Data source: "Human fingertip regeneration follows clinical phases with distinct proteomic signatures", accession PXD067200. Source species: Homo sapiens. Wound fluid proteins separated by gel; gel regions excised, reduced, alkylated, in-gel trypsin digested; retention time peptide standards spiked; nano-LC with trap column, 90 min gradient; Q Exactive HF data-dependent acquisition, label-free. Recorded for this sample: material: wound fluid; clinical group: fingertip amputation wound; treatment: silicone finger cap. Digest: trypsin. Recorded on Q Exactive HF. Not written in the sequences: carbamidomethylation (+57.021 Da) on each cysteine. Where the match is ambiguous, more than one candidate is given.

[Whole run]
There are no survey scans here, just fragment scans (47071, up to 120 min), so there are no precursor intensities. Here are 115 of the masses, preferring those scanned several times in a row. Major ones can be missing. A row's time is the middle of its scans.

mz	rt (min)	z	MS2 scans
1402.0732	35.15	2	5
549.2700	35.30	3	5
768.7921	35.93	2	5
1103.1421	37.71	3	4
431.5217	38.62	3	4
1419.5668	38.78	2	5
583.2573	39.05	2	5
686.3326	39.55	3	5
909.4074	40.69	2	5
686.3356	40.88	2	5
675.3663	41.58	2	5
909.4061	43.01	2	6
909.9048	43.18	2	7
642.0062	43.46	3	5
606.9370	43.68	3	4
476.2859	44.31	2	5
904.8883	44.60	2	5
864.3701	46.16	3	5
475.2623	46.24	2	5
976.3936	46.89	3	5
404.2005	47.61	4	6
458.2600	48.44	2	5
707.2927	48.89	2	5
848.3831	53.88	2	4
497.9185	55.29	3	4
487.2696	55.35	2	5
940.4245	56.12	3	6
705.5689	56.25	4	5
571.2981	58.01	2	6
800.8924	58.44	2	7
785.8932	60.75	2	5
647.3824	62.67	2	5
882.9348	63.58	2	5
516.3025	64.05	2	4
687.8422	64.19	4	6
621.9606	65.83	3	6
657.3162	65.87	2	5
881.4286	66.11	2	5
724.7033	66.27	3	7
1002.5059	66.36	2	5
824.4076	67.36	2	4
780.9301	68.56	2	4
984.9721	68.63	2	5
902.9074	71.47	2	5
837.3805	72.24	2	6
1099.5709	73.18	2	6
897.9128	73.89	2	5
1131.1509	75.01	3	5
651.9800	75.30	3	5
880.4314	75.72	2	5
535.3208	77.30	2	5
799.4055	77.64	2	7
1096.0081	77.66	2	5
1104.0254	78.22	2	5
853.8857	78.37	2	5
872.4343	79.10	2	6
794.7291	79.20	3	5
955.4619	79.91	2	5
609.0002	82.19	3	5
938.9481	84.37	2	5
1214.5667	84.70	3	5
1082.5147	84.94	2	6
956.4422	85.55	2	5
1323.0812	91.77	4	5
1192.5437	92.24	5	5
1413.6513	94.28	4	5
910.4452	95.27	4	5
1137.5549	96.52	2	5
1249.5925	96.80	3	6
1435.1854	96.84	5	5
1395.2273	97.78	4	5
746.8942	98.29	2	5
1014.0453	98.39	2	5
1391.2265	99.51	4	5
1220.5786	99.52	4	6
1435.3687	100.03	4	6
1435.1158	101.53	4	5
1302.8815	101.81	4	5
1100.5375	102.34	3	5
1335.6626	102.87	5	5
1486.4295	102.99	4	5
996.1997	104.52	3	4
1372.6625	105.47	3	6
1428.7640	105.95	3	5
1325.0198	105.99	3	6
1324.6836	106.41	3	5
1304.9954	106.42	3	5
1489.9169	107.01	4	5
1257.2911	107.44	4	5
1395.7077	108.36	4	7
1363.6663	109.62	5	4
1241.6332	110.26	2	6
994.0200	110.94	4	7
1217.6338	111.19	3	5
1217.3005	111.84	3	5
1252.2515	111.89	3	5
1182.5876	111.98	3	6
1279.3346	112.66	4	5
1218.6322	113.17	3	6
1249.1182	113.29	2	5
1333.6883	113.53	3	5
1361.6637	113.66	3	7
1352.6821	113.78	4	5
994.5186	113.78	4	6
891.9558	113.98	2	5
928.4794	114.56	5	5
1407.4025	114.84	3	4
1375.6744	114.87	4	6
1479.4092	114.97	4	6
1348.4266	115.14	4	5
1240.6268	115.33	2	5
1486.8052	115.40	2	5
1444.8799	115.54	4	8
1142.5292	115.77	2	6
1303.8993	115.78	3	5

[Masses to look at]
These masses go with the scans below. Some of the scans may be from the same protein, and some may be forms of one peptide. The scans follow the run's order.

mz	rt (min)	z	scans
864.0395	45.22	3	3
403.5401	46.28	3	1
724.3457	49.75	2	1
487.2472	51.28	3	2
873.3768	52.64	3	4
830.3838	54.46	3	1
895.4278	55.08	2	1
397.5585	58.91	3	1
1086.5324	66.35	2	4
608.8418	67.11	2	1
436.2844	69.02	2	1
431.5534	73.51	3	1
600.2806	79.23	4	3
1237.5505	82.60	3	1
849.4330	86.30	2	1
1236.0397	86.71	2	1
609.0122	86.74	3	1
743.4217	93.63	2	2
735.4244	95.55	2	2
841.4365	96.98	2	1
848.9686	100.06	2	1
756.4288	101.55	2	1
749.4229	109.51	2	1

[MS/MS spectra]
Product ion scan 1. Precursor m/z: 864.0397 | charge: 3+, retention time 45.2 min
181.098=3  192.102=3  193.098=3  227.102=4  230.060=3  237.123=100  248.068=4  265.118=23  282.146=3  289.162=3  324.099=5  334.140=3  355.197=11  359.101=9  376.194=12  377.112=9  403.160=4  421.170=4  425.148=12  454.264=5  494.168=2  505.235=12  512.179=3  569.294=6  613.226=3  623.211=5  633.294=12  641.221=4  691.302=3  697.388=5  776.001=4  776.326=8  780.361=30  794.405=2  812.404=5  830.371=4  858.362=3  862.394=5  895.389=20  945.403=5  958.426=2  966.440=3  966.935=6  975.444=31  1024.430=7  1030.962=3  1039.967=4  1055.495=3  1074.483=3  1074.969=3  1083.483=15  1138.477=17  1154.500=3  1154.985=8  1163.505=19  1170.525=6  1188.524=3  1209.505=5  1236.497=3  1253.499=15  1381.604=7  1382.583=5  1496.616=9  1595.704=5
Possible sequences:
- TYCSEPEKVDKDNEDFQESNR (99%)
Protein: Ceruloplasmin (CP, P00450)
Annotated peaks:
181.098=3[?]  192.102=3[?]  193.098=3[?]  227.102=4[int. EP]  230.060=3[int. CS-H2O]  237.123=100[a(2)]  248.068=4[int. CS]  265.118=23[b(2)]  282.146=3[?]  289.162=3[y(2)]  324.099=5[int. YC]  334.140=3[?]  355.197=11[int. PEK]  359.101=9[int. CSE-H2O]  376.194=12[y(3)]  377.112=9[int. CSE]  403.160=4[?]  421.170=4[?]  425.148=12[b(3)]  454.264=5[int. PEKV]  494.168=2[b(4)-H2O]  505.235=12[y(4)]  512.179=3[b(4)]  569.294=6[int. PEKVD]  613.226=3[a(5)]  623.211=5[b(5)-H2O]  633.294=12[y(5)]  641.221=4[b(5)]  691.302=3[y(11)²⁺]  697.388=5[int. PEKVDK]  776.001=4[y(19)³⁺]  776.326=8[?]  780.361=30[y(6)]  794.405=2[?]  812.404=5[?]  830.371=4[?]  858.362=3[precursor-NH3³⁺]  862.394=5[y(14)²⁺]  895.389=20[y(7)]  945.403=5[?]  958.426=2[?]  966.440=3[y(16)-H2O²⁺]  966.935=6[y(16)-NH3²⁺]  975.444=31[y(16)²⁺]  1024.430=7[y(8)]  1030.962=3[y(17)-H2O²⁺]  1039.967=4[y(17)²⁺]  1055.495=3[?]  1074.483=3[y(18)-H2O²⁺]  1074.969=3[y(18)-NH3²⁺]  1083.483=15[y(18)²⁺]  1138.477=17[y(9)]  1154.500=3[y(19)-H2O²⁺]  1154.985=8[y(19)-NH3²⁺]  1163.505=19[y(19)²⁺]  1170.525=6[?]  1188.524=3[?]  1209.505=5[b(10)]  1236.497=3[?]  1253.499=15[y(10)]  1381.604=7[y(11)]  1382.583=5[?]  1496.616=9[y(12)]  1595.704=5[y(13)]

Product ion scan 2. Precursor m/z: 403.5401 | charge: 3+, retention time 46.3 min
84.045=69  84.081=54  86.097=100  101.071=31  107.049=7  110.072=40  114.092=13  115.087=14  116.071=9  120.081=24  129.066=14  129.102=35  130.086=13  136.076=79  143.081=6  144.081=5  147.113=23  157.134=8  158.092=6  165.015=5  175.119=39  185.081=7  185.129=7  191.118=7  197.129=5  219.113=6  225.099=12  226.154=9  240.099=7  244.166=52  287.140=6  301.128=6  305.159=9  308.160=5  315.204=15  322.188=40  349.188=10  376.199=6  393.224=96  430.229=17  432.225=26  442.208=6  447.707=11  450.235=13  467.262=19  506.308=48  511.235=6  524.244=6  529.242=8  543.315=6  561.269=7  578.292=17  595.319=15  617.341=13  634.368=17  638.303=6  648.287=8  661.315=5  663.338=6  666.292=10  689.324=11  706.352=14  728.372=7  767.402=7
Possible sequences:
- [+27.9949]-IYHSHIDAPK (80%)
- something unlisted (20%)
Protein: Ceruloplasmin (CP, P00450), if the peptide is right
Annotated peaks:
84.045=69[?]  84.081=54[imm K-NH3]  86.097=100[imm L/I]  101.071=31[?]  107.049=7[?]  110.072=40[imm H]  114.092=13[a(1)]  115.087=14[?]  116.071=9[?]  120.081=24[?]  129.066=14[?]  129.102=35[y(1)-H2O]  130.086=13[y(1)-NH3]  136.076=79[imm Y]  143.081=6[?]  144.081=5[?]  147.113=23[y(1)]  157.134=8[?]  158.092=6[?]  165.015=5[?]  175.119=39[?]  185.081=7[?]  185.129=7[?]  191.118=7[?]  197.129=5[?]  219.113=6[?]  225.099=12[?]  226.154=9[y(2)-H2O]  240.099=7[?]  244.166=52[y(2)]  287.140=6[b(2)-H2O]  301.128=6[?]  305.159=9[?]  308.160=5[?]  315.204=15[y(3)]  322.188=40[?]  349.188=10[?]  376.199=6[?]  393.224=96[?]  430.229=17[y(4)]  432.225=26[?]  442.208=6[b(3)]  447.707=11[b(7)²⁺]  450.235=13[?]  467.262=19[?]  506.308=48[?]  511.235=6[b(4)-H2O]  524.244=6[?]  529.242=8[b(4)]  543.315=6[y(5)]  561.269=7[?]  578.292=17[?]  595.319=15[?]  617.341=13[?]  634.368=17[?]  638.303=6[a(5)]  648.287=8[b(5)-H2O]  661.315=5[?]  663.338=6[y(6)-NH3]  666.292=10[b(5)]  689.324=11[?]  706.352=14[?]  728.372=7[?]  767.402=7[y(7)]

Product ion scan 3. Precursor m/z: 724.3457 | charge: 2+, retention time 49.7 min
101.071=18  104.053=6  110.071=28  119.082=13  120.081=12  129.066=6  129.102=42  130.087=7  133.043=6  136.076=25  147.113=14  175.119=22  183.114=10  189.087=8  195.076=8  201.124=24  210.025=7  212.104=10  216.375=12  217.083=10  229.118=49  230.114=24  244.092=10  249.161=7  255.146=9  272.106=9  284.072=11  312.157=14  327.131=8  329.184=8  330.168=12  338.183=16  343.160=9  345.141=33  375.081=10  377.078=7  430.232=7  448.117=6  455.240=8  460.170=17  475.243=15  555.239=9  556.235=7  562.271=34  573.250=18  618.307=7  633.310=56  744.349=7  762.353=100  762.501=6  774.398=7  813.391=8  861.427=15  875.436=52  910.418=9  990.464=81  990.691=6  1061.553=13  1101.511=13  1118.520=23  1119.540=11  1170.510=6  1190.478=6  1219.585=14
Possible sequences:
- IDTQDIEASHYR (99%)
Protein: Complement C5 (C5, P01031)
Annotated peaks:
101.071=18[imm Q]  104.053=6[?]  110.071=28[imm H]  119.082=13[?]  120.081=12[?]  129.066=6[?]  129.102=42[?]  130.087=7[?]  133.043=6[?]  136.076=25[imm Y]  147.113=14[?]  175.119=22[y(1)]  183.114=10[?]  189.087=8[int. DT-CO]  195.076=8[?]  201.124=24[a(2)]  210.025=7[?]  212.104=10[int. TQ-H2O]  216.375=12[?]  217.083=10[int. DT]  229.118=49[b(2)]  230.114=24[int. TQ]  244.092=10[int. QD]  249.161=7[?]  255.146=9[?]  272.106=9[?]  284.072=11[?]  312.157=14[b(3)-H2O]  327.131=8[int. DTQ-H2O]  329.184=8[?]  330.168=12[b(3)]  338.183=16[y(2)]  343.160=9[?]  345.141=33[int. DTQ]  375.081=10[?]  377.078=7[?]  430.232=7[?]  448.117=6[?]  455.240=8[?]  460.170=17[int. DTQD]  475.243=15[y(3)]  555.239=9[b(5)-H2O]  556.235=7[?]  562.271=34[y(4)]  573.250=18[b(5)]  618.307=7[?]  633.310=56[y(5)]  744.349=7[y(6)-H2O]  762.353=100[y(6)]  762.501=6[?]  774.398=7[?]  813.391=8[?]  861.427=15[?]  875.436=52[y(7)]  910.418=9[?]  990.464=81[y(8)]  990.691=6[?]  1061.553=13[?]  1101.511=13[?]  1118.520=23[y(9)]  1119.540=11[?]  1170.510=6[?]  1190.478=6[?]  1219.585=14[?]

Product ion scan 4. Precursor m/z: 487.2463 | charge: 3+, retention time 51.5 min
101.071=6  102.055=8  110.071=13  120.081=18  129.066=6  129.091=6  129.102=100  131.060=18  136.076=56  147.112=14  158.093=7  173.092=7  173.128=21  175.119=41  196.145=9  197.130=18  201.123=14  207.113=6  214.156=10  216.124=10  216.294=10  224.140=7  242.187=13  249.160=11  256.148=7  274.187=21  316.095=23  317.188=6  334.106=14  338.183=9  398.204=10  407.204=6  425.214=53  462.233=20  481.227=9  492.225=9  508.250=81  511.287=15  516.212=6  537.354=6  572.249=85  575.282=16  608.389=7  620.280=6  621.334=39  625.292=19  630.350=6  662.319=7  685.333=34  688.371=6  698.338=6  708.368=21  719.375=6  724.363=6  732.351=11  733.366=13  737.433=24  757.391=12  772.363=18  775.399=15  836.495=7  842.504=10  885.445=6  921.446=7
Possible sequences:
- LKEGM[+15.9949]LSIM[+15.9949]SYR (99%)
Protein: Complement C5 (C5, P01031)
Annotated peaks:
101.071=6[?]  102.055=8[imm E]  110.071=13[?]  120.081=18[?]  129.066=6[?]  129.091=6[?]  129.102=100[?]  131.060=18[?]  136.076=56[imm Y]  147.112=14[?]  158.093=7[y(1)-NH3]  173.092=7[?]  173.128=21[?]  175.119=41[y(1)]  196.145=9[?]  197.130=18[?]  201.123=14[?]  207.113=6[?]  214.156=10[?]  216.124=10[?]  216.294=10[?]  224.140=7[?]  242.187=13[b(2)]  249.160=11[?]  256.148=7[?]  274.187=21[?]  316.095=23[int. EGM[+15.9949]-H2O]  317.188=6[?]  334.106=14[int. EGM[+15.9949]]  338.183=9[y(2)]  398.204=10[?]  407.204=6[y(3)-H2O]  425.214=53[y(3)]  462.233=20[?]  481.227=9[?]  492.225=9[?]  508.250=81[y(4)-CH4SO]  511.287=15[b(5)-CH4SO]  516.212=6[?]  537.354=6[?]  572.249=85[y(4)]  575.282=16[b(5)]  608.389=7[?]  620.280=6[?]  621.334=39[y(5)-CH4SO]  625.292=19[?]  630.350=6[?]  662.319=7[?]  685.333=34[y(5)]  688.371=6[b(6)]  698.338=6[?]  708.368=21[y(6)-CH4SO]  719.375=6[?]  724.363=6[?]  732.351=11[?]  733.366=13[?]  737.433=24[?]  757.391=12[b(7)-H2O]  772.363=18[y(6)]  775.399=15[b(7)]  836.495=7[?]  842.504=10[?]  885.445=6[y(7)]  921.446=7[?]

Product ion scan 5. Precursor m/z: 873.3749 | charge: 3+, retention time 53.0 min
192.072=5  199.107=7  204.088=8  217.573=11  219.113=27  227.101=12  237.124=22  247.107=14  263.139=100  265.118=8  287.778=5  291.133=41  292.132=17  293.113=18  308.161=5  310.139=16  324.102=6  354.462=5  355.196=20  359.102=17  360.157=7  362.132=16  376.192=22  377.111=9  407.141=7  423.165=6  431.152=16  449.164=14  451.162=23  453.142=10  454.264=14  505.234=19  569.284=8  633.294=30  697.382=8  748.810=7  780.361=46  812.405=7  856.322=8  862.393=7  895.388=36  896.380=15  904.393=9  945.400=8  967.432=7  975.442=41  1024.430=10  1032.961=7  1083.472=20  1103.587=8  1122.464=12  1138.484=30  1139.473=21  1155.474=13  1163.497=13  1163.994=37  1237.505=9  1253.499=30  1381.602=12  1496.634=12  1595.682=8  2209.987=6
Relative to scan 1, this peptide measures about 28.01 Da heavier. Recurring here: scan 1's y(10), y(11), y(12), y(13), y(14)²⁺, y(16)²⁺, y(18)²⁺ and y(19)²⁺. Moved by the same mass: scan 1's b(10) to 1237.51.
Possible sequences:
- [+27.9949]-TYCSEPEKVDKDNEDFQESNR (55%)
- T[+27.9949]YCSEPEKVDKDNEDFQESNR (30%)
- something unlisted (15%)
Protein: Ceruloplasmin (CP, P00450)
Annotated peaks under the best match:
192.072=5[?]  199.107=7[?]  204.088=8[?]  217.573=11[?]  219.113=27[?]  227.101=12[?]  237.124=22[?]  247.107=14[?]  263.139=100[?]  265.118=8[a(2)]  287.778=5[?]  291.133=41[?]  292.132=17[?]  293.113=18[b(2)]  308.161=5[?]  310.139=16[?]  324.102=6[?]  354.462=5[?]  355.196=20[int. PEK]  359.102=17[int. CSE-H2O]  360.157=7[?]  362.132=16[?]  376.192=22[y(3)]  377.111=9[int. CSE]  407.141=7[?]  423.165=6[?]  431.152=16[?]  449.164=14[?]  451.162=23[?]  453.142=10[b(3)]  454.264=14[int. PEKV]  505.234=19[y(4)]  569.284=8[?]  633.294=30[y(5)]  697.382=8[int. PEKVDK]  748.810=7[y(12)²⁺]  780.361=46[y(6)]  812.405=7[?]  856.322=8[?]  862.393=7[y(14)²⁺]  895.388=36[y(7)]  896.380=15[?]  904.393=9[?]  945.400=8[?]  967.432=7[?]  975.442=41[y(16)²⁺]  1024.430=10[y(8)]  1032.961=7[?]  1083.472=20[y(18)²⁺]  1103.587=8[?]  1122.464=12[b(9)]  1138.484=30[y(9)]  1139.473=21[?]  1155.474=13[?]  1163.497=13[y(19)²⁺]  1163.994=37[?]  1237.505=9[b(10)]  1253.499=30[y(10)]  1381.602=12[y(11)]  1496.634=12[y(12)]  1595.682=8[y(13)]  2209.987=6[?]

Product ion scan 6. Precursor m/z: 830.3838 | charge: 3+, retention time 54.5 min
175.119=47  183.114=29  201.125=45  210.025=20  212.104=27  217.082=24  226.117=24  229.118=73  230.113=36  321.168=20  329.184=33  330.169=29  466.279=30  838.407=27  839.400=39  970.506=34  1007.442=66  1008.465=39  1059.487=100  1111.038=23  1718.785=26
Compared with scan 3, this peptide measures about 1041.45 Da heavier. Shared peaks include that scan's b(2), b(3) and y(1).
Possible sequences:
- IDTQ[+0.9840]DIEASHYRGYGNSDYKR (60%)
- IDTQDIEASHYRGYGNSDYKR with an M+1 precursor (20%)
- something unlisted (20%)
Protein: Complement C5 (C5, P01031)
Annotated peaks under the best match:
175.119=47[y(1)]  183.114=29[?]  201.125=45[a(2)]  210.025=20[?]  212.104=27[?]  217.082=24[int. DT]  226.117=24[?]  229.118=73[b(2)]  230.113=36[?]  321.168=20[?]  329.184=33[?]  330.169=29[b(3)]  466.279=30[y(3)]  838.407=27[?]  839.400=39[y(7)]  970.506=34[?]  1007.442=66[?]  1008.465=39[?]  1059.487=100[y(9)]  1111.038=23[?]  1718.785=26[?]

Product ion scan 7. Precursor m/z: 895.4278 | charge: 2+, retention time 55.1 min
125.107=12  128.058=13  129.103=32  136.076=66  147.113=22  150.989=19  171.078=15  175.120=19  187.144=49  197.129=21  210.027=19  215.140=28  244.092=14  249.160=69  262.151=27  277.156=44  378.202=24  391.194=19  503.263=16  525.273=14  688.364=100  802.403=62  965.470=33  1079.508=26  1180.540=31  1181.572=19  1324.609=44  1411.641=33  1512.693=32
Possible sequences:
- LYTSNVTWDPHHYR with an M+1 precursor (75%)
- something unlisted (25%)
Protein: Nitric oxide synthase, inducible (NOS2, P35228), if the peptide is right
Annotated peaks:
125.107=12[?]  128.058=13[?]  129.103=32[?]  136.076=66[imm Y]  147.113=22[?]  150.989=19[?]  171.078=15[?]  175.120=19[y(1)]  187.144=49[?]  197.129=21[?]  210.027=19[?]  215.140=28[?]  244.092=14[?]  249.160=69[a(2)]  262.151=27[?]  277.156=44[b(2)]  378.202=24[b(3)]  391.194=19[?]  503.263=16[?]  525.273=14[?]  688.364=100[?]  802.403=62[?]  965.470=33[b(8)]  1079.508=26[?]  1180.540=31[?]  1181.572=19[?]  1324.609=44[y(10)]  1411.641=33[y(11)]  1512.693=32[y(12)]

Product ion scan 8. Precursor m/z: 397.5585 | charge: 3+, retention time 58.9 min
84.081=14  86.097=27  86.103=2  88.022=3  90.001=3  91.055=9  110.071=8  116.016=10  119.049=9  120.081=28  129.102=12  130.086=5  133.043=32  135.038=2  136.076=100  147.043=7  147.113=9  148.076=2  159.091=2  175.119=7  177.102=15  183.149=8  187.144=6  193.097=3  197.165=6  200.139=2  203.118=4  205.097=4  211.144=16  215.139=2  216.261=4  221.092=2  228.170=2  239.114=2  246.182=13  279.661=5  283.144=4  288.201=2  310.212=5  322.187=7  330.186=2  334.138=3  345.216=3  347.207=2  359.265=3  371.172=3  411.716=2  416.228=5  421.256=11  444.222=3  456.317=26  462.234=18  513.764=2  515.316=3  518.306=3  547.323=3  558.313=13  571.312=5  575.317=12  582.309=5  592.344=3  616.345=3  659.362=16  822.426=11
Possible sequences:
- KAFDICPLVK (99%)
Protein: Complement C5 (C5, P01031)
Annotated peaks:
84.081=14[imm K-NH3]  86.097=27[imm L/I]  86.103=2[?]  88.022=3[?]  90.001=3[?]  91.055=9[?]  110.071=8[?]  116.016=10[?]  119.049=9[?]  120.081=28[imm F]  129.102=12[y(1)-H2O]  130.086=5[y(1)-NH3]  133.043=32[imm C(cam)]  135.038=2[?]  136.076=100[?]  147.043=7[?]  147.113=9[y(1)]  148.076=2[?]  159.091=2[?]  175.119=7[?]  177.102=15[?]  183.149=8[?]  187.144=6[?]  193.097=3[?]  197.165=6[?]  200.139=2[b(2)]  203.118=4[?]  205.097=4[?]  211.144=16[?]  215.139=2[?]  216.261=4[?]  221.092=2[?]  228.170=2[y(2)-H2O]  239.114=2[?]  246.182=13[y(2)]  279.661=5[?]  283.144=4[?]  288.201=2[?]  310.212=5[int. PLV]  322.187=7[?]  330.186=2[?]  334.138=3[int. AFD]  345.216=3[?]  347.207=2[b(3)]  359.265=3[y(3)]  371.172=3[int. ICP]  411.716=2[?]  416.228=5[?]  421.256=11[?]  444.222=3[b(4)-H2O]  456.317=26[y(4)]  462.234=18[b(4)]  513.764=2[?]  515.316=3[?]  518.306=3[?]  547.323=3[a(5)]  558.313=13[?]  571.312=5[?]  575.317=12[b(5)]  582.309=5[?]  592.344=3[?]  616.345=3[y(5)]  659.362=16[?]  822.426=11[?]
Further peaks fit a co-eluting peptide: YGFYTHVFR (3+, m/z 397.20): y(1) 175.12, b(2) 221.09, y(2) 322.19, y(3) 421.26, y(4) 558.31, y(5) 659.36, y(6) 822.43

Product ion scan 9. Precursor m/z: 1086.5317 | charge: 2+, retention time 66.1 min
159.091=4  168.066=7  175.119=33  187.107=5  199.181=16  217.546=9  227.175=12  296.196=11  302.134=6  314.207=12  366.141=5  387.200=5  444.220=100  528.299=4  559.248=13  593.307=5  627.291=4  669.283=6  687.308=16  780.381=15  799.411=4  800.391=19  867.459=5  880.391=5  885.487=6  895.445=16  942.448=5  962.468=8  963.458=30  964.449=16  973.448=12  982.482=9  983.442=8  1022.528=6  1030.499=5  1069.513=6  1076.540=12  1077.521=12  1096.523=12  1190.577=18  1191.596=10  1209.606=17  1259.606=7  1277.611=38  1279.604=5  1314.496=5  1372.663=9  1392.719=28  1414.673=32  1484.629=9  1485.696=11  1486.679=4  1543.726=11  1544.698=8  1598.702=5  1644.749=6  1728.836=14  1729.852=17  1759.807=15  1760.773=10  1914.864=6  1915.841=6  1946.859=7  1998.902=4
Possible sequences:
- LISVDTEHSNIYLQN[+0.9840]GPDR (99%)
Protein: Ceruloplasmin (CP, P00450)
Annotated peaks:
159.091=4[?]  168.066=7[?]  175.119=33[y(1)]  187.107=5[int. SV]  199.181=16[a(2)]  217.546=9[?]  227.175=12[b(2)]  296.196=11[b(3)-H2O]  302.134=6[int. SVD]  314.207=12[b(3)]  366.141=5[?]  387.200=5[y(3)]  444.220=100[y(4)]  528.299=4[b(5)]  559.248=13[y(5)]  593.307=5[?]  627.291=4[?]  669.283=6[y(6)-H2O]  687.308=16[y(6)]  780.381=15[?]  799.411=4[?]  800.391=19[y(7)]  867.459=5[a(8)]  880.391=5[y(15)²⁺]  885.487=6[?]  895.445=16[b(8)]  942.448=5[?]  962.468=8[?]  963.458=30[y(8)]  964.449=16[y(17)-H2O²⁺]  973.448=12[y(17)²⁺]  982.482=9[b(9)]  983.442=8[?]  1022.528=6[?]  1030.499=5[?]  1069.513=6[?]  1076.540=12[y(9)]  1077.521=12[precursor-H2O²⁺]  1096.523=12[b(10)]  1190.577=18[y(10)]  1191.596=10[b(11)-H2O]  1209.606=17[b(11)]  1259.606=7[y(11)-H2O]  1277.611=38[y(11)]  1279.604=5[?]  1314.496=5[?]  1372.663=9[b(12)]  1392.719=28[?]  1414.673=32[y(12)]  1484.629=9[?]  1485.696=11[?]  1486.679=4[?]  1543.726=11[y(13)]  1544.698=8[?]  1598.702=5[?]  1644.749=6[y(14)]  1728.836=14[b(15)]  1729.852=17[b(15) M+1]  1759.807=15[y(15)]  1760.773=10[?]  1914.864=6[?]  1915.841=6[?]  1946.859=7[?]  1998.902=4[?]

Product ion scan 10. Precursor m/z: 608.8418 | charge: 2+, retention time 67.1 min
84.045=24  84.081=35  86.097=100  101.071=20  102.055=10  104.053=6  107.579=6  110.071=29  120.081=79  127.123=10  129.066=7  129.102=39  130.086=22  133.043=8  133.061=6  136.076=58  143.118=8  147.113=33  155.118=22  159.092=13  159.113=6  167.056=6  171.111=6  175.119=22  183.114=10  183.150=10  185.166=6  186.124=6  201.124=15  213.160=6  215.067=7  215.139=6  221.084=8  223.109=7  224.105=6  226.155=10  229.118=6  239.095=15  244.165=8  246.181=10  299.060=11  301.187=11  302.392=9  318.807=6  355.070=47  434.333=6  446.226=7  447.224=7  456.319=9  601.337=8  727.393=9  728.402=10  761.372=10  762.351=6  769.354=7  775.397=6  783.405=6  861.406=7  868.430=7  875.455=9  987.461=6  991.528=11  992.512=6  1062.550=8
Relative to scan 8, the neutral mass is about 26.02 Da heavier. The peaks in common include that scan's y(1), y(2) and y(4). Moved by the same mass: scan 8's b(2) to 226.16, b(5) to 601.34.
Possible sequences:
- [+26.0157]-KAFDICPLVK (75%)
- something unlisted (25%)
Protein: Complement C5 (C5, P01031), if the peptide is right
Annotated peaks:
84.045=24[?]  84.081=35[imm K-NH3]  86.097=100[imm L/I]  101.071=20[?]  102.055=10[?]  104.053=6[?]  107.579=6[?]  110.071=29[?]  120.081=79[imm F]  127.123=10[a(1)]  129.066=7[?]  129.102=39[y(1)-H2O]  130.086=22[y(1)-NH3]  133.043=8[imm C(cam)]  133.061=6[?]  136.076=58[?]  143.118=8[?]  147.113=33[y(1)]  155.118=22[b(1)]  159.092=13[?]  159.113=6[?]  167.056=6[?]  171.111=6[?]  175.119=22[?]  183.114=10[?]  183.150=10[?]  185.166=6[?]  186.124=6[?]  201.124=15[?]  213.160=6[?]  215.067=7[?]  215.139=6[?]  221.084=8[?]  223.109=7[?]  224.105=6[?]  226.155=10[b(2)]  229.118=6[?]  239.095=15[?]  244.165=8[?]  246.181=10[y(2)]  299.060=11[?]  301.187=11[?]  302.392=9[?]  318.807=6[?]  355.070=47[?]  434.333=6[?]  446.226=7[?]  447.224=7[int. AFDI]  456.319=9[y(4)]  601.337=8[b(5)]  727.393=9[?]  728.402=10[?]  761.372=10[b(6)]  762.351=6[?]  769.354=7[?]  775.397=6[?]  783.405=6[?]  861.406=7[?]  868.430=7[?]  875.455=9[?]  987.461=6[?]  991.528=11[y(8)]  992.512=6[?]  1062.550=8[?]

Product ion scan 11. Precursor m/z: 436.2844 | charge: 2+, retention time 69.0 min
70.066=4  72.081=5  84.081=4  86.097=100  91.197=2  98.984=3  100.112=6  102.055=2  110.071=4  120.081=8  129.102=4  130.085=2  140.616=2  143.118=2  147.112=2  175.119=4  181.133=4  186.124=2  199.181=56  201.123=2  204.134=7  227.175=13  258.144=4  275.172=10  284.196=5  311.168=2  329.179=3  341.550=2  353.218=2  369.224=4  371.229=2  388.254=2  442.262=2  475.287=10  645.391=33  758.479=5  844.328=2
Possible sequences:
- LLGLSLAGK (99%)
Protein: Lymphatic vessel endothelial hyaluronic acid receptor 1 (LYVE1, Q9Y5Y7)
Annotated peaks:
70.066=4[?]  72.081=5[?]  84.081=4[imm K-NH3]  86.097=100[imm L/I]  91.197=2[?]  98.984=3[?]  100.112=6[?]  102.055=2[?]  110.071=4[?]  120.081=8[?]  129.102=4[y(1)-H2O]  130.085=2[y(1)-NH3]  140.616=2[?]  143.118=2[?]  147.112=2[y(1)]  175.119=4[?]  181.133=4[?]  186.124=2[y(2)-H2O]  199.181=56[a(2)]  201.123=2[int. LS]  204.134=7[y(2)]  227.175=13[b(2)]  258.144=4[y(3)-NH3]  275.172=10[y(3)]  284.196=5[b(3)]  311.168=2[?]  329.179=3[int. SLAG]  341.550=2[?]  353.218=2[?]  369.224=4[?]  371.229=2[y(4)-NH3]  388.254=2[y(4)]  442.262=2[?]  475.287=10[y(5)]  645.391=33[y(7)]  758.479=5[y(8)]  844.328=2[?]

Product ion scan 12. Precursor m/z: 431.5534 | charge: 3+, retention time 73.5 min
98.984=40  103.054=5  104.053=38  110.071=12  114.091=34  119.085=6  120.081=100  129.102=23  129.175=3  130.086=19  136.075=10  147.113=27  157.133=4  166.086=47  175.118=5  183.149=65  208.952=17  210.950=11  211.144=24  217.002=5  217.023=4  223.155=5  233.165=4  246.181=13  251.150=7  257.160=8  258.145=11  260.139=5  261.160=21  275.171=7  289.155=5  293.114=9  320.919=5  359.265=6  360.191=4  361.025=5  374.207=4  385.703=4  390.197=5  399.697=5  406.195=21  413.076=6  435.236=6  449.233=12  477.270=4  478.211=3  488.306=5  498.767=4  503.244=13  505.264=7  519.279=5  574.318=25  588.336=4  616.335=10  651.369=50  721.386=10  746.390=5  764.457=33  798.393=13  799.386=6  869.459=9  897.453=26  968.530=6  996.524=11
Possible sequences:
- HIDREFVVMF (95%)
Protein: Ceruloplasmin (CP, P00450)
Annotated peaks:
98.984=40[?]  103.054=5[?]  104.053=38[imm M]  110.071=12[imm H]  114.091=34[?]  119.085=6[?]  120.081=100[imm F]  129.102=23[?]  129.175=3[?]  130.086=19[?]  136.075=10[?]  147.113=27[?]  157.133=4[?]  166.086=47[y(1)]  175.118=5[?]  183.149=65[?]  208.952=17[?]  210.950=11[?]  211.144=24[?]  217.002=5[?]  217.023=4[?]  223.155=5[a(2)]  233.165=4[?]  246.181=13[?]  251.150=7[b(2)]  257.160=8[?]  258.145=11[?]  260.139=5[?]  261.160=21[?]  275.171=7[?]  289.155=5[?]  293.114=9[?]  320.919=5[?]  359.265=6[?]  360.191=4[?]  361.025=5[?]  374.207=4[?]  385.703=4[?]  390.197=5[?]  399.697=5[b(6)²⁺]  406.195=21[?]  413.076=6[?]  435.236=6[?]  449.233=12[b(7)²⁺]  477.270=4[?]  478.211=3[?]  488.306=5[?]  498.767=4[b(8)²⁺]  503.244=13[?]  505.264=7[?]  519.279=5[?]  574.318=25[?]  588.336=4[?]  616.335=10[?]  651.369=50[?]  721.386=10[?]  746.390=5[?]  764.457=33[?]  798.393=13[b(6)]  799.386=6[?]  869.459=9[a(7)]  897.453=26[b(7)]  968.530=6[a(8)]  996.524=11[b(8)]

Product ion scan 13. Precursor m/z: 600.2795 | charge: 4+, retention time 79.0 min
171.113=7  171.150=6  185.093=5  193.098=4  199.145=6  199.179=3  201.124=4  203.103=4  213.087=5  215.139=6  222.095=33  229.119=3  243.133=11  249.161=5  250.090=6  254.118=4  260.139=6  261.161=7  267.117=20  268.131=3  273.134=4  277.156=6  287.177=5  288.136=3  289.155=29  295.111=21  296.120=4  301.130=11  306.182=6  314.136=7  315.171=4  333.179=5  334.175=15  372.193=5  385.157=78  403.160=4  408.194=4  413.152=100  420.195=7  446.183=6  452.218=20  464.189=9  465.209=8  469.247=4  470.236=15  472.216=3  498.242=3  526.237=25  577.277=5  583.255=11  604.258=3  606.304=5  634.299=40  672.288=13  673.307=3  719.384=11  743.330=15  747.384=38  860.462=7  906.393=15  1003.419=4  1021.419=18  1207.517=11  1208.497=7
Possible sequences:
- HYYIGIIETTWDYASDHGEK (99%)
Protein: Ceruloplasmin (CP, P00450)
Annotated peaks:
171.113=7[?]  171.150=6[?]  185.093=5[?]  193.098=4[?]  199.145=6[?]  199.179=3[?]  201.124=4[?]  203.103=4[?]  213.087=5[?]  215.139=6[?]  222.095=33[?]  229.119=3[?]  243.133=11[?]  249.161=5[?]  250.090=6[?]  254.118=4[?]  260.139=6[?]  261.161=7[?]  267.117=20[?]  268.131=3[?]  273.134=4[a(2)]  277.156=6[?]  287.177=5[?]  288.136=3[?]  289.155=29[?]  295.111=21[?]  296.120=4[?]  301.130=11[b(2)]  306.182=6[?]  314.136=7[?]  315.171=4[y(3)-H2O]  333.179=5[y(3)]  334.175=15[int. YIG]  372.193=5[?]  385.157=78[?]  403.160=4[int. TWD]  408.194=4[?]  413.152=100[?]  420.195=7[?]  446.183=6[b(3)-H2O]  452.218=20[y(4)-H2O]  464.189=9[b(3)]  465.209=8[?]  469.247=4[?]  470.236=15[y(4)]  472.216=3[?]  498.242=3[?]  526.237=25[?]  577.277=5[b(4)]  583.255=11[?]  604.258=3[y(10)²⁺]  606.304=5[a(5)]  634.299=40[b(5)]  672.288=13[y(6)]  673.307=3[?]  719.384=11[a(6)]  743.330=15[y(7)]  747.384=38[b(6)]  860.462=7[b(7)]  906.393=15[y(8)]  1003.419=4[y(9)-H2O]  1021.419=18[y(9)]  1207.517=11[y(10)]  1208.497=7[?]

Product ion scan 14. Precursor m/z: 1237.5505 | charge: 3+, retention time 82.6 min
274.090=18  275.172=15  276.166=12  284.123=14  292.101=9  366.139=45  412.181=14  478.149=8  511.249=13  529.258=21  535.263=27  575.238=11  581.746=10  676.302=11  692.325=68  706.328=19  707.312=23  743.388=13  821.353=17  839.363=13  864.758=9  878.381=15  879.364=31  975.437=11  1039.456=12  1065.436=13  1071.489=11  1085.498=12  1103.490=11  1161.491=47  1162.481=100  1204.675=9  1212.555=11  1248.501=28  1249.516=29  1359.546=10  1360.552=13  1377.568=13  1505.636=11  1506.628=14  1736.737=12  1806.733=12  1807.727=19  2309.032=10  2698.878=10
Possible sequences:
- ADDKVYPGEQYTYM[+15.9949]LLATEEQSPGEGDGN[+0.9840]CVTR (70%)
- something unlisted (30%)
Protein: Ceruloplasmin (CP, P00450), if the peptide is right
Annotated peaks:
274.090=18[?]  275.172=15[?]  276.166=12[y(2)]  284.123=14[int. PGE]  292.101=9[?]  366.139=45[?]  412.181=14[b(4)-H2O]  478.149=8[?]  511.249=13[b(5)-H2O]  529.258=21[b(5)]  535.263=27[y(4)]  575.238=11[?]  581.746=10[y(11)²⁺]  676.302=11[?]  692.325=68[b(6)]  706.328=19[?]  707.312=23[y(6)]  743.388=13[?]  821.353=17[?]  839.363=13[b(14)²⁺]  864.758=9[?]  878.381=15[?]  879.364=31[y(8)]  975.437=11[b(9)]  1039.456=12[?]  1065.436=13[y(10)]  1071.489=11[?]  1085.498=12[b(10)-H2O]  1103.490=11[b(10)]  1161.491=47[?]  1162.481=100[y(11)]  1204.675=9[?]  1212.555=11[?]  1248.501=28[?]  1249.516=29[y(12)]  1359.546=10[y(13)-H2O]  1360.552=13[y(13)-NH3]  1377.568=13[y(13)]  1505.636=11[?]  1506.628=14[y(14)]  1736.737=12[y(16)]  1806.733=12[?]  1807.727=19[y(17)]  2309.032=10[?]  2698.878=10[?]

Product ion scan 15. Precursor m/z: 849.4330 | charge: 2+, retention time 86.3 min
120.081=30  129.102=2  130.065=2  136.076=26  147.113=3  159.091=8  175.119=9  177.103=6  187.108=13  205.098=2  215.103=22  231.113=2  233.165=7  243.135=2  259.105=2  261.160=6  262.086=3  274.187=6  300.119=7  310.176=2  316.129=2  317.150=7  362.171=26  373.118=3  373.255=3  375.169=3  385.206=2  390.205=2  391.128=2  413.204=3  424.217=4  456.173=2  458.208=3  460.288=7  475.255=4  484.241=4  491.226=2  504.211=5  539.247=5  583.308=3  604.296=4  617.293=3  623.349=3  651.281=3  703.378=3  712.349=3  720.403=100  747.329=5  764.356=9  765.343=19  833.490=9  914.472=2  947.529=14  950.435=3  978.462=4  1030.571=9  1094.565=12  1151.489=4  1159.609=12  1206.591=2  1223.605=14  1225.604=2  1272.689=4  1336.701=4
Possible sequences:
- DVFLEM[+15.9949]NIPYSVVR (99%)
Protein: Complement C5 (C5, P01031)
Annotated peaks:
120.081=30[imm F]  129.102=2[?]  130.065=2[?]  136.076=26[imm Y]  147.113=3[?]  159.091=8[?]  175.119=9[y(1)]  177.103=6[?]  187.108=13[a(2)]  205.098=2[?]  215.103=22[b(2)]  231.113=2[?]  233.165=7[int. FL-CO]  243.135=2[int. LE]  259.105=2[?]  261.160=6[int. FL]  262.086=3[int. M[+15.9949]N]  274.187=6[y(2)]  300.119=7[?]  310.176=2[?]  316.129=2[?]  317.150=7[?]  362.171=26[b(3)]  373.118=3[int. EM[+15.9949]N-H2O]  373.255=3[y(3)]  375.169=3[int. M[+15.9949]NI]  385.206=2[?]  390.205=2[int. FLE]  391.128=2[int. EM[+15.9949]N]  413.204=3[?]  424.217=4[?]  456.173=2[?]  458.208=3[?]  460.288=7[y(4)]  475.255=4[b(4)]  484.241=4[?]  491.226=2[?]  504.211=5[int. LEM[+15.9949]N]  539.247=5[?]  583.308=3[?]  604.296=4[b(5)]  617.293=3[?]  623.349=3[y(5)]  651.281=3[?]  703.378=3[y(6)-NH3]  712.349=3[?]  720.403=100[y(6)]  747.329=5[?]  764.356=9[?]  765.343=19[?]  833.490=9[y(7)]  914.472=2[?]  947.529=14[y(8)]  950.435=3[?]  978.462=4[b(8)]  1030.571=9[y(9)-CH4SO]  1094.565=12[y(9)]  1151.489=4[?]  1159.609=12[y(10)-CH4SO]  1206.591=2[y(10)-NH3]  1223.605=14[y(10)]  1225.604=2[?]  1272.689=4[y(11)-CH4SO]  1336.701=4[y(11)]

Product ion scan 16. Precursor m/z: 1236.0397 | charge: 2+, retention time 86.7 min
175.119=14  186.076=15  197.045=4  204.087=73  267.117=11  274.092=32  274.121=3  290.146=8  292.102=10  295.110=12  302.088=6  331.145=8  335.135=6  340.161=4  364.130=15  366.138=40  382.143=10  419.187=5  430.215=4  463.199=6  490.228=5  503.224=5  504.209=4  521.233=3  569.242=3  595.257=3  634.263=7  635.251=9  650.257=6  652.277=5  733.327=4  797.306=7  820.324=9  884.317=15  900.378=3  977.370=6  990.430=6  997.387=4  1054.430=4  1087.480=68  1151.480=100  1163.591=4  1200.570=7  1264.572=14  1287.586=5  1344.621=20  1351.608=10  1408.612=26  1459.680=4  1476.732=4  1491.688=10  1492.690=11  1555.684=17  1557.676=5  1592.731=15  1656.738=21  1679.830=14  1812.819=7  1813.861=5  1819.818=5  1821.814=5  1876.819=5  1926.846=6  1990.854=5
Possible sequences:
- MYSVNGYTFGSLPGLSM[+15.9949]CAEDR (99%)
Protein: Ceruloplasmin (CP, P00450)
Annotated peaks:
175.119=14[y(1)]  186.076=15[?]  197.045=4[?]  204.087=73[?]  267.117=11[a(2)]  274.092=32[?]  274.121=3[?]  290.146=8[y(2)]  292.102=10[?]  295.110=12[b(2)]  302.088=6[?]  331.145=8[?]  335.135=6[int. NGY]  340.161=4[?]  364.130=15[b(3)-H2O]  366.138=40[?]  382.143=10[b(3)]  419.187=5[y(3)]  430.215=4[?]  463.199=6[b(4)-H2O]  490.228=5[y(4)]  503.224=5[?]  504.209=4[?]  521.233=3[?]  569.242=3[?]  595.257=3[b(5)]  634.263=7[b(6)-H2O]  635.251=9[b(6)-NH3]  650.257=6[y(5)]  652.277=5[b(6)]  733.327=4[?]  797.306=7[y(6)]  820.324=9[y(7)-CH4SO]  884.317=15[y(7)]  900.378=3[?]  977.370=6[?]  990.430=6[y(9)-CH4SO]  997.387=4[?]  1054.430=4[y(9)]  1087.480=68[y(10)-CH4SO]  1151.480=100[y(10)]  1163.591=4[?]  1200.570=7[y(11)-CH4SO]  1264.572=14[y(11)]  1287.586=5[?]  1344.621=20[y(13)-CH4SO]  1351.608=10[y(12)]  1408.612=26[y(13)]  1459.680=4[?]  1476.732=4[?]  1491.688=10[y(14)-CH4SO]  1492.690=11[y(14)-CH4SO M+1]  1555.684=17[y(14)]  1557.676=5[?]  1592.731=15[y(15)-CH4SO]  1656.738=21[y(15)]  1679.830=14[?]  1812.819=7[y(17)-CH4SO]  1813.861=5[?]  1819.818=5[y(16)]  1821.814=5[b(17)]  1876.819=5[y(17)]  1926.846=6[?]  1990.854=5[y(18)]

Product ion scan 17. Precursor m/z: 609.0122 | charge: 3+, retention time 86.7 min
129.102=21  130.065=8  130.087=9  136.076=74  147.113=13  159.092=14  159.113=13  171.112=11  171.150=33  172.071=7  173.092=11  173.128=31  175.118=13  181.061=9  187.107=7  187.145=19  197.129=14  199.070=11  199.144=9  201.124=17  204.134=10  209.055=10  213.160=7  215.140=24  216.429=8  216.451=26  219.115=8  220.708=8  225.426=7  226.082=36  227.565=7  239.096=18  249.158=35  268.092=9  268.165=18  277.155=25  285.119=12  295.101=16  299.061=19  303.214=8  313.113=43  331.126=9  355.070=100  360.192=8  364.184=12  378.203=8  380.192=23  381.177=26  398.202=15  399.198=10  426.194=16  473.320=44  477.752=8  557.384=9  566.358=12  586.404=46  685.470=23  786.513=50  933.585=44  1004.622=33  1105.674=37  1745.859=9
Possible sequences:
- ENSLYLTAFTVIGIRK (99%)
Protein: Complement C5 (C5, P01031)
Annotated peaks:
129.102=21[y(1)-H2O]  130.065=8[?]  130.087=9[y(1)-NH3]  136.076=74[imm Y]  147.113=13[y(1)]  159.092=14[?]  159.113=13[?]  171.112=11[?]  171.150=33[?]  172.071=7[?]  173.092=11[?]  173.128=31[?]  175.118=13[?]  181.061=9[?]  187.107=7[?]  187.145=19[?]  197.129=14[?]  199.070=11[?]  199.144=9[?]  201.124=17[?]  204.134=10[?]  209.055=10[?]  213.160=7[?]  215.140=24[?]  216.429=8[?]  216.451=26[?]  219.115=8[?]  220.708=8[?]  225.426=7[?]  226.082=36[b(2)-H2O]  227.565=7[?]  239.096=18[?]  249.158=35[?]  268.092=9[?]  268.165=18[?]  277.155=25[?]  285.119=12[?]  295.101=16[?]  299.061=19[?]  303.214=8[y(2)]  313.113=43[b(3)-H2O]  331.126=9[b(3)]  355.070=100[?]  360.192=8[int. YLT-H2O]  364.184=12[int. SLY]  378.203=8[int. YLT]  380.192=23[?]  381.177=26[?]  398.202=15[?]  399.198=10[?]  426.194=16[b(4)-H2O]  473.320=44[y(4)]  477.752=8[?]  557.384=9[?]  566.358=12[?]  586.404=46[y(5)]  685.470=23[y(6)]  786.513=50[y(7)]  933.585=44[y(8)]  1004.622=33[y(9)]  1105.674=37[y(10)]  1745.859=9[?]

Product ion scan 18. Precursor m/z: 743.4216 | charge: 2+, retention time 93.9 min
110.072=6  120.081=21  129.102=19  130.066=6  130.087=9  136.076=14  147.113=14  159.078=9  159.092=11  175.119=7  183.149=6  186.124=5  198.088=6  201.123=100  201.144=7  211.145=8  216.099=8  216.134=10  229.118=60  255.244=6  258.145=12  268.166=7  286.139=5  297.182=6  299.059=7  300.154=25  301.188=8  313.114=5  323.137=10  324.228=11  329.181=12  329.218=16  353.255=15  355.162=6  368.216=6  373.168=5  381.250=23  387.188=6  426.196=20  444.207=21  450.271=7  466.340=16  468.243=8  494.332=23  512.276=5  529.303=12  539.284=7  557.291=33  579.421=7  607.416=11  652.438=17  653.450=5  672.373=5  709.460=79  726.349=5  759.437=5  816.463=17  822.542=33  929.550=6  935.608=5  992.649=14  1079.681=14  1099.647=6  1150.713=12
Possible sequences:
- DIASGLIGP[+15.9949]LIICK (70%)
- something unlisted (30%)
Protein: Ceruloplasmin (CP, P00450), if the peptide is right
Annotated peaks:
110.072=6[?]  120.081=21[?]  129.102=19[y(1)-H2O]  130.066=6[?]  130.087=9[y(1)-NH3]  136.076=14[?]  147.113=14[y(1)]  159.078=9[?]  159.092=11[?]  175.119=7[?]  183.149=6[?]  186.124=5[?]  198.088=6[int. ASG-H2O]  201.123=100[a(2)]  201.144=7[?]  211.145=8[?]  216.099=8[int. ASG]  216.134=10[?]  229.118=60[b(2)]  255.244=6[?]  258.145=12[int. SGL]  268.166=7[?]  286.139=5[?]  297.182=6[?]  299.059=7[?]  300.154=25[b(3)]  301.188=8[?]  313.114=5[?]  323.137=10[?]  324.228=11[?]  329.181=12[int. IASG]  329.218=16[?]  353.255=15[?]  355.162=6[?]  368.216=6[?]  373.168=5[?]  381.250=23[?]  387.188=6[b(4)]  426.196=20[b(5)-H2O]  444.207=21[b(5)]  450.271=7[?]  466.340=16[?]  468.243=8[?]  494.332=23[?]  512.276=5[?]  529.303=12[?]  539.284=7[b(6)-H2O]  557.291=33[b(6)]  579.421=7[?]  607.416=11[?]  652.438=17[?]  653.450=5[?]  672.373=5[?]  709.460=79[?]  726.349=5[?]  759.437=5[y(6)]  816.463=17[y(7)]  822.542=33[?]  929.550=6[y(8)]  935.608=5[?]  992.649=14[?]  1079.681=14[?]  1099.647=6[y(10)]  1150.713=12[?]

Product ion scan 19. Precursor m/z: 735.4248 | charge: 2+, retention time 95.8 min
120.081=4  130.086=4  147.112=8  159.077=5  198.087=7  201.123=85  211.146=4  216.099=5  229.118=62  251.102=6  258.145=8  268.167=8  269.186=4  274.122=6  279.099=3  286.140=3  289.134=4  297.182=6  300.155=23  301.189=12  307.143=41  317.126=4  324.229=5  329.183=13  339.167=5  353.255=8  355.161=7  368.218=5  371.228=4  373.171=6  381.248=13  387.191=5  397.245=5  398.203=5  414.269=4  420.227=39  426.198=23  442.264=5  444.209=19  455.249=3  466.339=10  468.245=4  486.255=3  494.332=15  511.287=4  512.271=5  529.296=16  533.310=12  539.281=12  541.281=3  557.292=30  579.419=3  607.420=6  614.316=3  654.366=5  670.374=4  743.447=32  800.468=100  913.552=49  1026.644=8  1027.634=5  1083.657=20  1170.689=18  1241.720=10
Possible sequences:
- DIASGLIGPLIICK (99%)
Protein: Ceruloplasmin (CP, P00450)
Annotated peaks:
120.081=4[?]  130.086=4[y(1)-NH3]  147.112=8[y(1)]  159.077=5[int. AS]  198.087=7[int. ASG-H2O]  201.123=85[a(2)]  211.146=4[int. PL]  216.099=5[int. ASG]  229.118=62[b(2)]  251.102=6[?]  258.145=8[int. SGL]  268.167=8[int. IGP]  269.186=4[?]  274.122=6[int. IC]  279.099=3[?]  286.140=3[?]  289.134=4[y(2)-H2O]  297.182=6[?]  300.155=23[b(3)]  301.189=12[?]  307.143=41[y(2)]  317.126=4[?]  324.229=5[int. PLI]  329.183=13[int. IASG]  339.167=5[?]  353.255=8[?]  355.161=7[?]  368.218=5[?]  371.228=4[int. SGLI]  373.171=6[?]  381.248=13[int. LIGP]  387.191=5[b(4)]  397.245=5[?]  398.203=5[?]  414.269=4[?]  420.227=39[y(3)]  426.198=23[b(5)-H2O]  442.264=5[?]  444.209=19[b(5)]  455.249=3[?]  466.339=10[?]  468.245=4[?]  486.255=3[?]  494.332=15[?]  511.287=4[?]  512.271=5[?]  529.296=16[a(6)]  533.310=12[y(4)]  539.281=12[b(6)-H2O]  541.281=3[?]  557.292=30[b(6)]  579.419=3[?]  607.420=6[?]  614.316=3[?]  654.366=5[?]  670.374=4[b(7)]  743.447=32[y(6)]  800.468=100[y(7)]  913.552=49[y(8)]  1026.644=8[y(9)]  1027.634=5[?]  1083.657=20[y(10)]  1170.689=18[y(11)]  1241.720=10[y(12)]

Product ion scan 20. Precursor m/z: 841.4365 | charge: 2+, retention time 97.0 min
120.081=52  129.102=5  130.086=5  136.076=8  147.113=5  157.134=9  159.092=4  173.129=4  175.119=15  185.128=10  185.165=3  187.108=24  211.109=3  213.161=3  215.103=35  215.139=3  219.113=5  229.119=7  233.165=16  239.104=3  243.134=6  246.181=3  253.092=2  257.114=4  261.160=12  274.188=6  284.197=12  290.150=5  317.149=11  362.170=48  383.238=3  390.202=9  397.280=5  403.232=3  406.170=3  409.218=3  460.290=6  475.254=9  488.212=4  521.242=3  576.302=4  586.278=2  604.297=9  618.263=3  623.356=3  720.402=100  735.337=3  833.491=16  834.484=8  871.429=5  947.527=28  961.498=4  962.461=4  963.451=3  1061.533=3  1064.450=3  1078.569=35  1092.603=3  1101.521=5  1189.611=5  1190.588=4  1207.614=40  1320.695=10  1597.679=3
Compared with scan 15, this peptide measures about 15.99 Da lighter. The peaks in common include that scan's b(5), y(1), y(2), y(4), y(5), y(6), y(7) and y(8). Moved by the same mass: scan 15's b(8) to 962.46, y(9) to 1078.57, y(10) to 1207.61, y(11) to 1320.70.
Possible sequences:
- DVFLEMNIPYSVVR (99%)
Protein: Complement C5 (C5, P01031)
Annotated peaks:
120.081=52[imm F]  129.102=5[?]  130.086=5[?]  136.076=8[imm Y]  147.113=5[?]  157.134=9[?]  159.092=4[?]  173.129=4[?]  175.119=15[y(1)]  185.128=10[?]  185.165=3[?]  187.108=24[a(2)]  211.109=3[?]  213.161=3[?]  215.103=35[b(2)]  215.139=3[int. LE-CO]  219.113=5[?]  229.119=7[?]  233.165=16[int. FL-CO]  239.104=3[?]  243.134=6[int. LE]  246.181=3[?]  253.092=2[?]  257.114=4[?]  261.160=12[int. FL]  274.188=6[y(2)]  284.197=12[?]  290.150=5[?]  317.149=11[?]  362.170=48[b(3)]  383.238=3[?]  390.202=9[int. FLE]  397.280=5[?]  403.232=3[?]  406.170=3[?]  409.218=3[?]  460.290=6[y(4)]  475.254=9[b(4)]  488.212=4[?]  521.242=3[int. FLEM]  576.302=4[a(5)]  586.278=2[?]  604.297=9[b(5)]  618.263=3[?]  623.356=3[y(5)]  720.402=100[y(6)]  735.337=3[b(6)]  833.491=16[y(7)]  834.484=8[?]  871.429=5[?]  947.527=28[y(8)]  961.498=4[?]  962.461=4[b(8)]  963.451=3[?]  1061.533=3[y(9)-NH3]  1064.450=3[?]  1078.569=35[y(9)]  1092.603=3[?]  1101.521=5[?]  1189.611=5[y(10)-H2O]  1190.588=4[y(10)-NH3]  1207.614=40[y(10)]  1320.695=10[y(11)]  1597.679=3[?]

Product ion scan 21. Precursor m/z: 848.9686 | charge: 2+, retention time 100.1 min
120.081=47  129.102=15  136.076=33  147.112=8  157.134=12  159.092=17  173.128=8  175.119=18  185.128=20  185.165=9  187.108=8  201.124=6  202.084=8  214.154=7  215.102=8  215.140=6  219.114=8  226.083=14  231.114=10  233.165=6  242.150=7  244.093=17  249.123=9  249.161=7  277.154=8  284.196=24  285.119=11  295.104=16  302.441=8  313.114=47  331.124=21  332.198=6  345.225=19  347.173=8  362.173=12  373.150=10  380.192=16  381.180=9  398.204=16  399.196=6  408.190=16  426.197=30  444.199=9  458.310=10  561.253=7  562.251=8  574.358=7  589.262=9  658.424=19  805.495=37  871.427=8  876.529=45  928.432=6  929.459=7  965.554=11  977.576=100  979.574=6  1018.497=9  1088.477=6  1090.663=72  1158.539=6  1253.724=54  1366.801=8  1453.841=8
Against scan 17, this peptide measures about 128.09 Da lighter. The peaks in common include that scan's b(3). Shifted by that mass: that scan's y(2) to 175.12 (y(1) here), y(4) to 345.23 (y(3) here), y(5) to 458.31 (y(4) here), y(7) to 658.42 (y(6) here), y(8) to 805.50 (y(7) here).
Possible sequences:
- ENSLYLTAFTVIGIR (99%)
Protein: Complement C5 (C5, P01031)
Annotated peaks:
120.081=47[imm F]  129.102=15[?]  136.076=33[imm Y]  147.112=8[?]  157.134=12[?]  159.092=17[?]  173.128=8[int. SL-CO]  175.119=18[y(1)]  185.128=20[?]  185.165=9[?]  187.108=8[?]  201.124=6[int. SL]  202.084=8[int. NS]  214.154=7[?]  215.102=8[?]  215.140=6[int. LT]  219.114=8[int. AF]  226.083=14[b(2)-H2O]  231.114=10[int. FT-H2O]  233.165=6[?]  242.150=7[?]  244.093=17[b(2)]  249.123=9[int. FT]  249.161=7[int. LY-CO]  277.154=8[int. LY]  284.196=24[int. IGI]  285.119=11[?]  295.104=16[?]  302.441=8[?]  313.114=47[b(3)-H2O]  331.124=21[b(3)]  332.198=6[?]  345.225=19[y(3)]  347.173=8[?]  362.173=12[?]  373.150=10[?]  380.192=16[?]  381.180=9[?]  398.204=16[?]  399.196=6[?]  408.190=16[?]  426.197=30[b(4)-H2O]  444.199=9[?]  458.310=10[y(4)]  561.253=7[?]  562.251=8[?]  574.358=7[?]  589.262=9[b(5)-H2O]  658.424=19[y(6)]  805.495=37[y(7)]  871.427=8[?]  876.529=45[y(8)]  928.432=6[?]  929.459=7[?]  965.554=11[?]  977.576=100[y(9)]  979.574=6[?]  1018.497=9[?]  1088.477=6[?]  1090.663=72[y(10)]  1158.539=6[?]  1253.724=54[y(11)]  1366.801=8[y(12)]  1453.841=8[y(13)]

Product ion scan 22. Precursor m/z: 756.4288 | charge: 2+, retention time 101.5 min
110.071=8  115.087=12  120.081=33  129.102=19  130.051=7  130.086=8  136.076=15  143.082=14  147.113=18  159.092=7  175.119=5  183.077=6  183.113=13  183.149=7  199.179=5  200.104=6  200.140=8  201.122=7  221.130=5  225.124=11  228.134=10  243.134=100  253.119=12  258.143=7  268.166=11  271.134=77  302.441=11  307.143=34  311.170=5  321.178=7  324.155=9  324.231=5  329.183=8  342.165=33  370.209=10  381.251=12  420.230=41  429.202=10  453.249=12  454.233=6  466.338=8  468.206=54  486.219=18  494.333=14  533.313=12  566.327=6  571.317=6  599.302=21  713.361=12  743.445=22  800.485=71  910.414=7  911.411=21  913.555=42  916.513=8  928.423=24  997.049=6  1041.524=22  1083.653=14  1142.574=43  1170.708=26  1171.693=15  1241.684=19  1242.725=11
Against scan 19, the neutral mass is about 42.01 Da heavier. Recurring here: that scan's y(2), y(3), y(4), y(6), y(7), y(8), y(10) and y(11). Shifted by that mass: that scan's b(2) to 271.13, b(3) to 342.17, b(4) to 429.20, b(5) to 486.22, b(6) to 599.30.
Possible sequences:
- [+42.0106]-DIASGLIGPLIICK (80%)
- something unlisted (20%)
Protein: Ceruloplasmin (CP, P00450), if the peptide is right
Annotated peaks:
110.071=8[?]  115.087=12[?]  120.081=33[?]  129.102=19[y(1)-H2O]  130.051=7[a(1)]  130.086=8[y(1)-NH3]  136.076=15[?]  143.082=14[?]  147.113=18[y(1)]  159.092=7[?]  175.119=5[?]  183.077=6[?]  183.113=13[?]  183.149=7[?]  199.179=5[?]  200.104=6[?]  200.140=8[?]  201.122=7[?]  221.130=5[?]  225.124=11[?]  228.134=10[?]  243.134=100[a(2)]  253.119=12[b(2)-H2O]  258.143=7[int. SGL]  268.166=11[int. IGP]  271.134=77[b(2)]  302.441=11[?]  307.143=34[y(2)]  311.170=5[?]  321.178=7[?]  324.155=9[b(3)-H2O]  324.231=5[int. PLI]  329.183=8[int. IASG]  342.165=33[b(3)]  370.209=10[?]  381.251=12[int. LIGP]  420.230=41[y(3)]  429.202=10[b(4)]  453.249=12[?]  454.233=6[?]  466.338=8[?]  468.206=54[b(5)-H2O]  486.219=18[b(5)]  494.333=14[?]  533.313=12[y(4)]  566.327=6[?]  571.317=6[?]  599.302=21[b(6)]  713.361=12[?]  743.445=22[y(6)]  800.485=71[y(7)]  910.414=7[?]  911.411=21[?]  913.555=42[y(8)]  916.513=8[?]  928.423=24[?]  997.049=6[?]  1041.524=22[?]  1083.653=14[y(10)]  1142.574=43[?]  1170.708=26[y(11)]  1171.693=15[?]  1241.684=19[?]  1242.725=11[?]

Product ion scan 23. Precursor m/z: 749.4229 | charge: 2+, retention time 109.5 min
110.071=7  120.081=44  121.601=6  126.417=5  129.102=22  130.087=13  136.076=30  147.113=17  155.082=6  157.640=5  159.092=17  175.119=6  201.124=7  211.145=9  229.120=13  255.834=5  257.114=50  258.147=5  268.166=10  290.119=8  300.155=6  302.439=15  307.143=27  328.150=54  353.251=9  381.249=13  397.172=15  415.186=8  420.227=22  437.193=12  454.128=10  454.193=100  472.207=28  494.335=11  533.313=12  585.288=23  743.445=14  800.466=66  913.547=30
Relative to scan 19, the neutral mass is about 28.00 Da heavier. Shared peaks include that scan's y(1), y(2), y(3), y(4), y(6), y(7) and y(8). Moved by the same mass: that scan's b(2) to 257.11, b(3) to 328.15, b(4) to 415.19, b(5) to 472.21, b(6) to 585.29.
Possible sequences:
- [+27.9949]-DIASGLIGPLIICK (90%)
Protein: Ceruloplasmin (CP, P00450)
Annotated peaks:
110.071=7[?]  120.081=44[?]  121.601=6[?]  126.417=5[?]  129.102=22[y(1)-H2O]  130.087=13[y(1)-NH3]  136.076=30[?]  147.113=17[y(1)]  155.082=6[int. GP]  157.640=5[?]  159.092=17[?]  175.119=6[?]  201.124=7[?]  211.145=9[int. PL]  229.120=13[a(2)]  255.834=5[?]  257.114=50[b(2)]  258.147=5[int. SGL]  268.166=10[int. IGP]  290.119=8[y(2)-NH3]  300.155=6[a(3)]  302.439=15[?]  307.143=27[y(2)]  328.150=54[b(3)]  353.251=9[?]  381.249=13[int. LIGP]  397.172=15[b(4)-H2O]  415.186=8[b(4)]  420.227=22[y(3)]  437.193=12[?]  454.128=10[?]  454.193=100[b(5)-H2O]  472.207=28[b(5)]  494.335=11[?]  533.313=12[y(4)]  585.288=23[b(6)]  743.445=14[y(6)]  800.466=66[y(7)]  913.547=30[y(8)]

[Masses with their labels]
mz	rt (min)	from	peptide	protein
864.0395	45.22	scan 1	TYCSEPEKVDKDNEDFQESNR	CP
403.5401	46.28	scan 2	[+27.9949]-IYHSHIDAPK (uncertain)	CP, if the peptide is right
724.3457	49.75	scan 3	IDTQDIEASHYR	C5
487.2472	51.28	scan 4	LKEGM[+15.9949]LSIM[+15.9949]SYR	C5
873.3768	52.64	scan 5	[+27.9949]-TYCSEPEKVDKDNEDFQESNR (site uncertain)	CP
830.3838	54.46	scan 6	IDTQ[+0.9840]DIEASHYRGYGNSDYKR (uncertain)	C5
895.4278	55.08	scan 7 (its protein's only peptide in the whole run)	LYTSNVTWDPHHYR with an M+1 precursor (uncertain)	NOS2, if the peptide is right (rests on one peptide)
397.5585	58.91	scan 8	KAFDICPLVK	C5
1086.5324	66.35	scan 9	LISVDTEHSNIYLQN[+0.9840]GPDR	CP
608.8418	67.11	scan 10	[+26.0157]-KAFDICPLVK (uncertain)	C5, if the peptide is right
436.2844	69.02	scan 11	LLGLSLAGK	LYVE1
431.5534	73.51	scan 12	HIDREFVVMF	CP
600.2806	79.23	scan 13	HYYIGIIETTWDYASDHGEK	CP
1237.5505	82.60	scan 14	ADDKVYPGEQYTYM[+15.9949]LLATEEQSPGEGDGN[+0.9840]CVTR (uncertain)	CP, if the peptide is right
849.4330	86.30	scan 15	DVFLEM[+15.9949]NIPYSVVR	C5
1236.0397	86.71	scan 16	MYSVNGYTFGSLPGLSM[+15.9949]CAEDR	CP
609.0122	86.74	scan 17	ENSLYLTAFTVIGIRK	C5
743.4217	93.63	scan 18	DIASGLIGP[+15.9949]LIICK (uncertain)	CP, if the peptide is right
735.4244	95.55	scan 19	DIASGLIGPLIICK	CP
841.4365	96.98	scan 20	DVFLEMNIPYSVVR	C5
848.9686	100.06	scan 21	ENSLYLTAFTVIGIR	C5
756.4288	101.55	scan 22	[+42.0106]-DIASGLIGPLIICK (uncertain)	CP, if the peptide is right
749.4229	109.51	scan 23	[+27.9949]-DIASGLIGPLIICK	CP

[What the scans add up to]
- Scans 1, 5, 9, 12, 13, 16, 19 and 23: 6 peptides of Ceruloplasmin (CP, P00450). These scans cover residues 23-42, 44-62, 188-201, 212-221 and 238-280 of its 1065 residues. Scans 2, 14, 18 and 22 may belong here too.
- Scans 3, 4, 6, 8, 15, 17, 20 and 21: 7 peptides of Complement C5 (C5, P01031). These scans cover residues 822-835, 1049-1060, 1139-1163 and 1381-1401 of its 1676 residues. Scan 10 may belong here too.